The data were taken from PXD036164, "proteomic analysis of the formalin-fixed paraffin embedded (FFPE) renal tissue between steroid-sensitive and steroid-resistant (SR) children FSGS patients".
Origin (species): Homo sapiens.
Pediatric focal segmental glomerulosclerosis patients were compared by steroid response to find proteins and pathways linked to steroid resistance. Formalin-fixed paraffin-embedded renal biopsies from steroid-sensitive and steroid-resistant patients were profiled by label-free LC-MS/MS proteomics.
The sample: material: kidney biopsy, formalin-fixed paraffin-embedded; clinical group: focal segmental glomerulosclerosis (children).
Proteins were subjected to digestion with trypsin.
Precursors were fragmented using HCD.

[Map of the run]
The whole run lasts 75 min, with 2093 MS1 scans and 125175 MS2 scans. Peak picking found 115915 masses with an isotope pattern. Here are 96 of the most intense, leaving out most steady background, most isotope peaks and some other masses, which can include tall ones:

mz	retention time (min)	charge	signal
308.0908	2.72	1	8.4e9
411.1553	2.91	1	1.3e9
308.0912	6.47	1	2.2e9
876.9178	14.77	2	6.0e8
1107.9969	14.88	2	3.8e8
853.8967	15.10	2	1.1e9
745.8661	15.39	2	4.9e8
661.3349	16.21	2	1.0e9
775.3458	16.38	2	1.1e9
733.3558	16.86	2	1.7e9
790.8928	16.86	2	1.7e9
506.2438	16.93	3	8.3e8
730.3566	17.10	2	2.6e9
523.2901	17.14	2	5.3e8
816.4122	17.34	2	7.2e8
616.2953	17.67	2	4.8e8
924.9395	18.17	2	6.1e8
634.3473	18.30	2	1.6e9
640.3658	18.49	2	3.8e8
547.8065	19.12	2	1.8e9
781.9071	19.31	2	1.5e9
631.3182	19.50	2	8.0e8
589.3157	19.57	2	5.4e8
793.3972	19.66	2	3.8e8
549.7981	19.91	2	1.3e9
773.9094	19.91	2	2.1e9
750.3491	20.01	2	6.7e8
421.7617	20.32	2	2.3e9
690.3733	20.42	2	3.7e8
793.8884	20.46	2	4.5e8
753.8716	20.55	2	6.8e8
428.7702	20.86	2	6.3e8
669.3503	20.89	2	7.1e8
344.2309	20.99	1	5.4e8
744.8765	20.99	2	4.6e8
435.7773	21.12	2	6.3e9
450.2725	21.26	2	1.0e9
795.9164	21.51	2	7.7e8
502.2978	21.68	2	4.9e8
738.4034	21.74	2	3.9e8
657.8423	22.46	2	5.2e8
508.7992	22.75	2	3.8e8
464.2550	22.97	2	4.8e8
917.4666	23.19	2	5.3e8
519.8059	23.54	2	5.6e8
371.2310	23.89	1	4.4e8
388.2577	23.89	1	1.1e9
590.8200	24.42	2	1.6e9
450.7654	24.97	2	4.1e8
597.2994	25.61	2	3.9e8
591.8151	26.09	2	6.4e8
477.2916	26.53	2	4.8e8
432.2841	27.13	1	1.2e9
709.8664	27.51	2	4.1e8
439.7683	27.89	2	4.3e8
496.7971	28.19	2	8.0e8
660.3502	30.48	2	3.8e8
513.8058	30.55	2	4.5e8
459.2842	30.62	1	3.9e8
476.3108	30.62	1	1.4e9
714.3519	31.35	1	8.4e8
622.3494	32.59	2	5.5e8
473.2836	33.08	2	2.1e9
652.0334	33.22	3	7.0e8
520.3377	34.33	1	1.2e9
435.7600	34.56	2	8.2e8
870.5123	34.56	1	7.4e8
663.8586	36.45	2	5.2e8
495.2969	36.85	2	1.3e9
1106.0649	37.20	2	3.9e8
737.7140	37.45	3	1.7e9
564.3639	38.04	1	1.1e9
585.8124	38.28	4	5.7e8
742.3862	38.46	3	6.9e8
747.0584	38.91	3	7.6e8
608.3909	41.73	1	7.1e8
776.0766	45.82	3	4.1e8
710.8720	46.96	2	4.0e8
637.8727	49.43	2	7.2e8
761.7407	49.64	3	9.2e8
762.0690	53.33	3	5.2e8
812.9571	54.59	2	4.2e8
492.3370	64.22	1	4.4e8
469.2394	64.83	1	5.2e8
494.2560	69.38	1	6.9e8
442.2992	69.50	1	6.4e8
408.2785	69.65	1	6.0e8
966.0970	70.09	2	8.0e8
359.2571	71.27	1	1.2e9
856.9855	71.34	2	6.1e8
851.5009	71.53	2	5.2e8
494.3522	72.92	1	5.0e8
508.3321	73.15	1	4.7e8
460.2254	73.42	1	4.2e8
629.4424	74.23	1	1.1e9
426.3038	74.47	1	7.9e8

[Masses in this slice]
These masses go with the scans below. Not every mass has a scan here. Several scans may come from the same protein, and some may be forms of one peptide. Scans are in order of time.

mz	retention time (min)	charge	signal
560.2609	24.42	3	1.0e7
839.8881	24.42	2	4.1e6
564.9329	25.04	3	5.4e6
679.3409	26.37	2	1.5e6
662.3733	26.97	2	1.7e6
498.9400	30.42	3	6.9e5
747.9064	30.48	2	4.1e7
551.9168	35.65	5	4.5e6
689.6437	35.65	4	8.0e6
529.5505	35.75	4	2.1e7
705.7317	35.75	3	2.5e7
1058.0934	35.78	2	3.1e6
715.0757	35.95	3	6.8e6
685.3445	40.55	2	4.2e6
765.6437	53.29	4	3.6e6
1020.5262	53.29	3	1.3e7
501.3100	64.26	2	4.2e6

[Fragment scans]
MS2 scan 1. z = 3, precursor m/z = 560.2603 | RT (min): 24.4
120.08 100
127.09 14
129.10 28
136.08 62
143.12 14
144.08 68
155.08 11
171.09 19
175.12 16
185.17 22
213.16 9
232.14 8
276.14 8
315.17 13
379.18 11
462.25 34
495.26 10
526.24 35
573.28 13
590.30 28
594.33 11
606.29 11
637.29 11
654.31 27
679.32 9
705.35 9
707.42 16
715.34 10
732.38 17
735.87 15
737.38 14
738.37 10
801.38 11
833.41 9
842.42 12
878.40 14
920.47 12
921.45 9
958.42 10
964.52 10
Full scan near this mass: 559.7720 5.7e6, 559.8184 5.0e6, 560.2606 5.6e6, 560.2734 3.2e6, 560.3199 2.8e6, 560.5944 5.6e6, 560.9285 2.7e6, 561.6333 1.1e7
Proposed peptides:
* GIKDEDGYFQFM[Oxidation]GR (confidence 0.99)
From: Acyl-coenzyme A synthetase ACSM2A, mitochondrial (ACSM2A, Q08AH3) (or a close relative)
Fragment matches:
175.12 → y(1)
232.14 → y(2)
379.18 → y(3)
526.24 → y(4)
654.31 → y(5)
801.38 → y(6)
715.34 → b(7)
878.40 → b(8)
462.25 → y(4)-CH4SO
637.29 → y(5)-NH3
737.38 → y(6)-CH4SO
143.12 → a(2)
276.14 → FQ internal
120.08 → imm F
136.08 → imm Y

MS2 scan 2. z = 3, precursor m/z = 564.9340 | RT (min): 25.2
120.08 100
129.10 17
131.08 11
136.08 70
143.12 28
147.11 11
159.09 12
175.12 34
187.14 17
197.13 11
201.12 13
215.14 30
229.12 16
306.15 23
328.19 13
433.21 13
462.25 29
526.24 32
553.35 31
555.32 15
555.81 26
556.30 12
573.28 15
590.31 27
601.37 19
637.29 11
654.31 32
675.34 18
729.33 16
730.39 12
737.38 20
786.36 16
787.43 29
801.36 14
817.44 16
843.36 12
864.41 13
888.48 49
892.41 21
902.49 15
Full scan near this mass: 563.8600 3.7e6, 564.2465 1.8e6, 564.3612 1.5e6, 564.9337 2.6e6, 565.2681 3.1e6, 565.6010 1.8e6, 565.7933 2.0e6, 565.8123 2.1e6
Proposed peptides:
* GIK[Methyl]DEDGYFQFM[Oxidation]GR (confidence 0.20)
* GIKDE[Methyl]DGYFQFM[Oxidation]GR (confidence 0.05)
* GIKD[Methyl]EDGYFQFM[Oxidation]GR (confidence 0.05)
* GIKDED[Methyl]GYFQFM[Oxidation]GR (confidence 0.05)
From: Acyl-coenzyme A synthetase ACSM2A, mitochondrial (ACSM2A, Q08AH3) (or a close relative), if the peptide is right
Fragment matches (best match):
175.12 → y(1)
526.24 → y(4)
654.31 → y(5)
801.36 → y(6)
729.33 → b(7)
892.41 → b(8)
462.25 → y(4)-CH4SO
637.29 → y(5)-NH3
143.12 → a(2)
864.41 → a(8)
120.08 → imm F
136.08 → imm Y

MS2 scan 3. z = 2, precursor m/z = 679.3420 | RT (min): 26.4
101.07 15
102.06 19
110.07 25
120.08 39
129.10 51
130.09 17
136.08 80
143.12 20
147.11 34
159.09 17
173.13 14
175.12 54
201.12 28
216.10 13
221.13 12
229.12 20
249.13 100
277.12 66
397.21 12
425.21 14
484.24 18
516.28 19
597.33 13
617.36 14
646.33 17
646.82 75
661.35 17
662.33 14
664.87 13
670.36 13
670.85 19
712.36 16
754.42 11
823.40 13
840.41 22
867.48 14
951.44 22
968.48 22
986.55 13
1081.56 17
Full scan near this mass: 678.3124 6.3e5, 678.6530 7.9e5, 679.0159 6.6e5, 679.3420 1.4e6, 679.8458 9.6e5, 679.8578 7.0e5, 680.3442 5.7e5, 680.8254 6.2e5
Proposed peptides:
* M[Dioxidation]LLQQDLSSYK (confidence 0.85)
From: Acyl-coenzyme A synthetase ACSM2A, mitochondrial (ACSM2A, Q08AH3) (or a close relative)
Fragment matches:
147.11 → y(1)
397.21 → y(3)
484.24 → y(4)
597.33 → y(5)
712.36 → y(6)
840.41 → y(7)
968.48 → y(8)
1081.56 → y(9)
277.12 → b(2)
646.33 → b(5)
129.10 → y(1)-H2O
130.09 → y(1)-NH3
951.44 → y(8)-NH3
249.13 → a(2)
173.13 → LS-CO internal
201.12 → LS internal
229.12 → DL internal
101.07 → imm Q
136.08 → imm Y

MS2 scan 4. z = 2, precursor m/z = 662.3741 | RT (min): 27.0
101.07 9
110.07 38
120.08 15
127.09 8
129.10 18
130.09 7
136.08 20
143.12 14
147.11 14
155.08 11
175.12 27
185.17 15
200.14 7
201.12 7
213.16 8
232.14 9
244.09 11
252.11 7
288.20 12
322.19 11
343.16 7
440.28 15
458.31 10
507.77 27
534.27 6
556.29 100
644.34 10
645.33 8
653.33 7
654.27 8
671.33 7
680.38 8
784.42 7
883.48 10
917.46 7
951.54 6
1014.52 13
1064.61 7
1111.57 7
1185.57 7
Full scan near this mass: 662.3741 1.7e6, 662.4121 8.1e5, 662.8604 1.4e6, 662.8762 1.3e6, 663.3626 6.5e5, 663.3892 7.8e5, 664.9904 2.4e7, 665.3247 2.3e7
Proposed peptides:
* VLPPGTEGDIGIR (confidence 0.99)
From: Acyl-coenzyme A synthetase ACSM2A, mitochondrial (ACSM2A, Q08AH3) (or a close relative)
Fragment matches:
175.12 → y(1)
288.20 → y(2)
458.31 → y(4)
917.46 → y(9)
1014.52 → y(10)
507.77 → y(10)++
1111.57 → y(11)
556.29 → y(11)++
213.16 → b(2)
185.17 → a(2)
127.09 → PG-CO internal
155.08 → PG internal
343.16 → GDIG internal

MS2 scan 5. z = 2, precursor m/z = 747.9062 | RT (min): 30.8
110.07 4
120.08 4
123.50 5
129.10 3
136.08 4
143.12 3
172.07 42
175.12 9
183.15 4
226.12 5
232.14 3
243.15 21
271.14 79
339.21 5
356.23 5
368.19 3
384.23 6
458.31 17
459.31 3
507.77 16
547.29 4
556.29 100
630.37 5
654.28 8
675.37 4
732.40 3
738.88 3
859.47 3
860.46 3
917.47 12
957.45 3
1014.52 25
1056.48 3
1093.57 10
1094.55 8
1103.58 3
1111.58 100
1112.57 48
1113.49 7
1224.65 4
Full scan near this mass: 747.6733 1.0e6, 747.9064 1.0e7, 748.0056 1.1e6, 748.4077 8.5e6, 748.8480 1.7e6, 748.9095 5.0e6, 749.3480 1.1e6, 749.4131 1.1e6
Against scan 4, this peptide measures about 171.06 Da heavier. The peaks in common include that scan's y(1), y(4), y(9), y(10), y(10)++, y(11) and y(11)++. Shifted by that mass: scan 4's b(2) to 384.23 (b(4) here).
Proposed peptides:
* GNVLPPGTEGDIGIR (confidence 0.99)
From: Acyl-coenzyme A synthetase ACSM2A, mitochondrial (ACSM2A, Q08AH3) (or a close relative)
Fragment matches:
175.12 → y(1)
458.31 → y(4)
630.37 → y(6)
860.46 → y(8)
917.47 → y(9)
1014.52 → y(10)
507.77 → y(10)++
1111.58 → y(11)
556.29 → y(11)++
1224.65 → y(12)
172.07 → b(2)
271.14 → b(3)
384.23 → b(4)
1093.57 → y(11)-H2O
1094.55 → y(11)-NH3
547.29 → y(11)-H2O++
243.15 → a(3)
356.23 → a(4)
738.88 → prec-H2O++

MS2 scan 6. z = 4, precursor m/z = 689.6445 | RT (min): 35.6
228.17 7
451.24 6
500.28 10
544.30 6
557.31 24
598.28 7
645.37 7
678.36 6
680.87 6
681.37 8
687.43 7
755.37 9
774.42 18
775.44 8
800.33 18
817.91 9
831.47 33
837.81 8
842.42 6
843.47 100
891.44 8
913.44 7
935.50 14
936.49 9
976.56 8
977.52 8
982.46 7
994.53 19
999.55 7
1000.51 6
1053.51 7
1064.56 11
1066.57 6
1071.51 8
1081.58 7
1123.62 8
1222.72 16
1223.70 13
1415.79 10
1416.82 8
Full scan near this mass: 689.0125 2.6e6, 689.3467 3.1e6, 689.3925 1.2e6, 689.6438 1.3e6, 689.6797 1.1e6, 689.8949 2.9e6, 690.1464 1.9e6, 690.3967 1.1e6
Proposed peptides:
* VKPIRPIGIFSGYVDNPDK[Methyl]TAANIR (confidence 0.30)
* VKPIRPIGIFSGYVDNPD[Methyl]KTAANIR (confidence 0.10)
From: Acyl-coenzyme A synthetase ACSM2A, mitochondrial (ACSM2A, Q08AH3), if the peptide is right
Fragment matches (best match):
645.37 → y(6)
999.55 → y(9)
500.28 → y(9)++
557.31 → y(10)++
817.91 → y(15)++
891.44 → y(16)++
1081.58 → y(20)++
843.47 → y(23)+++
228.17 → b(2)

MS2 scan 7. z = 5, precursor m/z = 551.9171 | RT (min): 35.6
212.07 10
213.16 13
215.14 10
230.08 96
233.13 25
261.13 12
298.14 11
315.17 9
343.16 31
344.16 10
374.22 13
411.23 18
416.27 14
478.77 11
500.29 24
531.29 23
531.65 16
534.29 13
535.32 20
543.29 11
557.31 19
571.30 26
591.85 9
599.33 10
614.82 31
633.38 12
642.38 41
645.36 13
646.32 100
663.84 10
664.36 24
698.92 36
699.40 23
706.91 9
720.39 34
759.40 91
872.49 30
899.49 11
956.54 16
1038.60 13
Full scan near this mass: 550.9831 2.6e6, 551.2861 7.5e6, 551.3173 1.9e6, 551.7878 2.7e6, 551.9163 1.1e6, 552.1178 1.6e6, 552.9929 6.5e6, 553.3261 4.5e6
Proposed peptides:
* VKPIRPIGIFSGYVDNPDK[Methyl]TAANIR (confidence 0.25)
* VKPIRPIGIFSGYVDNPD[Methyl]KTAANIR (confidence 0.05)
From: Acyl-coenzyme A synthetase ACSM2A, mitochondrial (ACSM2A, Q08AH3), if the peptide is right
Fragment matches (best match):
500.29 → y(9)++
557.31 → y(10)++
614.82 → y(11)++
664.36 → y(12)++
633.38 → b(12)++

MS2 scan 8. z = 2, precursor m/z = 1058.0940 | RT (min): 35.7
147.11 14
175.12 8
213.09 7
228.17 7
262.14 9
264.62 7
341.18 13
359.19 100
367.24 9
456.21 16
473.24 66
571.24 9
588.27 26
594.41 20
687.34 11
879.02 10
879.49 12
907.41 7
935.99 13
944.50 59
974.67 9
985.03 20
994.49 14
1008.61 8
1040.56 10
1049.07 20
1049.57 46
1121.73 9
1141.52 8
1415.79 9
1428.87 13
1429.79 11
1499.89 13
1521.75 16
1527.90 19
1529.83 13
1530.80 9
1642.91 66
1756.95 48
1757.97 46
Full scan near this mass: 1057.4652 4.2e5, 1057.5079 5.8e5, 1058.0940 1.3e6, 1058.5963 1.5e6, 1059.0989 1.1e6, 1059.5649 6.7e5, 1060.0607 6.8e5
Proposed peptides:
* VKPIRPIGIFSGYVDNPDK (confidence 0.99)
From: Acyl-coenzyme A synthetase ACSM2A, mitochondrial (ACSM2A, Q08AH3)
Fragment matches:
147.11 → y(1)
262.14 → y(2)
359.19 → y(3)
473.24 → y(4)
588.27 → y(5)
687.34 → y(6)
907.41 → y(8)
1141.52 → y(10)
1521.75 → y(14)
944.50 → y(17)++
228.17 → b(2)
594.41 → b(5)
974.67 → b(9)
1121.73 → b(10)
1527.90 → b(14)
1642.91 → b(15)
1756.95 → b(16)
985.03 → b(18)++
341.18 → y(3)-H2O
456.21 → y(4)-NH3
571.24 → y(5)-NH3
935.99 → y(17)-NH3++
1049.07 → prec-H2O++
1049.57 → prec-NH3++
213.09 → PD internal
367.24 → PIR internal

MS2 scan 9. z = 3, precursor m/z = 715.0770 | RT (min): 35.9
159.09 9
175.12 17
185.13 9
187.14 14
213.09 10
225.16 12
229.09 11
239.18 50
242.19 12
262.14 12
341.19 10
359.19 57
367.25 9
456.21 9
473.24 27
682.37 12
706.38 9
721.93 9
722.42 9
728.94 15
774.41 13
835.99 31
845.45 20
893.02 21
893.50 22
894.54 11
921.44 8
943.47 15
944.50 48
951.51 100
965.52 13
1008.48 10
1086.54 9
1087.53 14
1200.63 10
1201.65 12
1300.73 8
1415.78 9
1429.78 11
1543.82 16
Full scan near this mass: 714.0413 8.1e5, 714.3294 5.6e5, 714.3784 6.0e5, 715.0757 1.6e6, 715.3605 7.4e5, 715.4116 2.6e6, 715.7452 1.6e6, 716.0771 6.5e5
Proposed peptides: no reliable match

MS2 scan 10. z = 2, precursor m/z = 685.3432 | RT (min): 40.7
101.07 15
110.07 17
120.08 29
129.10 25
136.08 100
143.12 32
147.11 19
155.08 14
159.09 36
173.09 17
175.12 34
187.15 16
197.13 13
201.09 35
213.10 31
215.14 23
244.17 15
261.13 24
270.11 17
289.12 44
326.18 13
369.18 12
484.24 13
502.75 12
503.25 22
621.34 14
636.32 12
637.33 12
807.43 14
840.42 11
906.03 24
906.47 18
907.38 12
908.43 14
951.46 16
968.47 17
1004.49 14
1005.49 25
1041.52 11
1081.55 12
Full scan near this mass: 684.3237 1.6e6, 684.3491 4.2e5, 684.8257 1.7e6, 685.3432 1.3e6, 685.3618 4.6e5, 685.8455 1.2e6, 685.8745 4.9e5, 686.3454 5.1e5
Against scan 3, the neutral mass is about 12.00 Da heavier. Recurring here: scan 3's y(1), y(4), y(7), y(8) and y(9). Shifted by that mass: that scan's b(2) to 289.12.
Proposed peptides:
* [Formyl]-M[Oxidation]LLQQDLSSYK (confidence 0.75)
From: Acyl-coenzyme A synthetase ACSM2A, mitochondrial (ACSM2A, Q08AH3) (or a close relative), if the peptide is right
Fragment matches:
147.11 → y(1)
484.24 → y(4)
840.42 → y(7)
968.47 → y(8)
1081.55 → y(9)
289.12 → b(2)
129.10 → y(1)-H2O
951.46 → y(8)-NH3
261.13 → a(2)
101.07 → imm Q
136.08 → imm Y

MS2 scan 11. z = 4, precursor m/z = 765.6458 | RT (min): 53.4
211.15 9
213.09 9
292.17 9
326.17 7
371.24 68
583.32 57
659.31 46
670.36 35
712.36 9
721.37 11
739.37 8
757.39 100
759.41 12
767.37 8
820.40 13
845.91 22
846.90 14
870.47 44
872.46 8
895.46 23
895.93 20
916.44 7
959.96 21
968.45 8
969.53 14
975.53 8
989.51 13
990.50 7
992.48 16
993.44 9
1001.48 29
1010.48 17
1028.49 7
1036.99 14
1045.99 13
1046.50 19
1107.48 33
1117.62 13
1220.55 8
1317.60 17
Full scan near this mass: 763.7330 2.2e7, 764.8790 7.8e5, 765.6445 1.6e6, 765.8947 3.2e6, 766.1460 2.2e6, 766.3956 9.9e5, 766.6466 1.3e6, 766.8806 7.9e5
Proposed peptides:
* IGPSEVENALM[Oxidation]EHPAVVETAVISSPDPVR (confidence 0.90)
From: Acyl-coenzyme A synthetase ACSM2A, mitochondrial (ACSM2A, Q08AH3)
Fragment matches:
371.24 → y(3)
292.17 → y(5)++
670.36 → y(6)
757.39 → y(7)
870.47 → y(8)
969.53 → y(9)
583.32 → b(6)
712.36 → b(7)
845.91 → b(16)++
959.96 → b(18)++
1010.48 → b(19)++
1045.99 → b(20)++
739.37 → y(7)-H2O
1001.48 → b(19)-H2O++
1036.99 → b(20)-H2O++
213.09 → PD internal
1046.50 → b(20)++ iso1

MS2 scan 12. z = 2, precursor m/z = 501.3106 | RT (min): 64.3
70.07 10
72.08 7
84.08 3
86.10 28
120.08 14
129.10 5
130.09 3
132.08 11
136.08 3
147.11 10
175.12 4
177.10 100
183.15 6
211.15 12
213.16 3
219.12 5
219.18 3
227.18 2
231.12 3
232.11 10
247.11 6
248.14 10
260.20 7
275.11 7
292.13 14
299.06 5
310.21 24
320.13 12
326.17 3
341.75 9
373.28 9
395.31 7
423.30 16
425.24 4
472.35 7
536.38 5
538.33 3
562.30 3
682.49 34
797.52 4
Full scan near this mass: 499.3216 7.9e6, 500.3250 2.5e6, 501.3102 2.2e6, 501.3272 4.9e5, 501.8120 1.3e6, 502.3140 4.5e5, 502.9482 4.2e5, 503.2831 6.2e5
Proposed peptides:
* [Carbamidomethyl]-FDPLVILK (confidence 0.85)
From: Acyl-coenzyme A synthetase ACSM2A, mitochondrial (ACSM2A, Q08AH3) (or a close relative)
Fragment matches:
147.11 → y(1)
260.20 → y(2)
373.28 → y(3)
472.35 → y(4)
682.49 → y(6)
341.75 → y(6)++
797.52 → y(7)
320.13 → b(2)
129.10 → y(1)-H2O
130.09 → y(1)-NH3
177.10 → a(1)
292.13 → a(2)
183.15 → PL-CO internal
211.15 → PL internal
213.16 → LV internal
227.18 → IL internal
310.21 → PLV internal
326.17 → DPL internal
423.30 → PLVI internal
425.24 → DPLV internal
536.38 → PLVIL internal
70.07 → imm P
72.08 → imm V
84.08 → imm K-NH3
86.10 → imm L/I
120.08 → imm F

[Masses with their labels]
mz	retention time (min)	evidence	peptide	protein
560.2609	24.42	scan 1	GIKDEDGYFQFM[Oxidation]GR	ACSM2A (or a close relative)
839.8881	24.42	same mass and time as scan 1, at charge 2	GIKDEDGYFQFM[Oxidation]GR	ACSM2A (or a close relative)
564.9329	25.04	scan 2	GIK[Methyl]DEDGYFQFM[Oxidation]GR (only a guess)	ACSM2A (or a close relative), if the peptide is right
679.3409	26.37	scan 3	M[Dioxidation]LLQQDLSSYK	ACSM2A (or a close relative)
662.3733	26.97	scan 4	VLPPGTEGDIGIR	ACSM2A (or a close relative)
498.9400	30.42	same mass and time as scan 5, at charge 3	GNVLPPGTEGDIGIR	ACSM2A (or a close relative)
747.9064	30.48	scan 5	GNVLPPGTEGDIGIR	ACSM2A (or a close relative)
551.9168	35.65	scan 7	VKPIRPIGIFSGYVDNPDK[Methyl]TAANIR (only a guess)	ACSM2A, if the peptide is right
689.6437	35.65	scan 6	VKPIRPIGIFSGYVDNPDK[Methyl]TAANIR (only a guess)	ACSM2A, if the peptide is right
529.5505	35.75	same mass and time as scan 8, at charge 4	VKPIRPIGIFSGYVDNPDK	ACSM2A
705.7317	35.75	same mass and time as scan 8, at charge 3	VKPIRPIGIFSGYVDNPDK	ACSM2A
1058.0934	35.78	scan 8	VKPIRPIGIFSGYVDNPDK	ACSM2A
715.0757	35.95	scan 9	unknown	-
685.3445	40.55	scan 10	[Formyl]-M[Oxidation]LLQQDLSSYK (uncertain)	ACSM2A (or a close relative), if the peptide is right
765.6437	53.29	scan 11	IGPSEVENALM[Oxidation]EHPAVVETAVISSPDPVR	ACSM2A
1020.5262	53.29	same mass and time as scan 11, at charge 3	IGPSEVENALM[Oxidation]EHPAVVETAVISSPDPVR	ACSM2A
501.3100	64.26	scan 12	[Carbamidomethyl]-FDPLVILK	ACSM2A (or a close relative)

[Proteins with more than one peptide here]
- Scans 1, 3, 4, 5, 8, 11 and 12: 7 peptides of Acyl-coenzyme A synthetase ACSM2A, mitochondrial (ACSM2A, Q08AH3). These scans cover residues 291-298, 317-327, 399-432, 448-461 and 473-501 of its 577 residues. 5 of the peptides could also come from a close relative. Scans 2, 6, 7 and 10 may belong here too.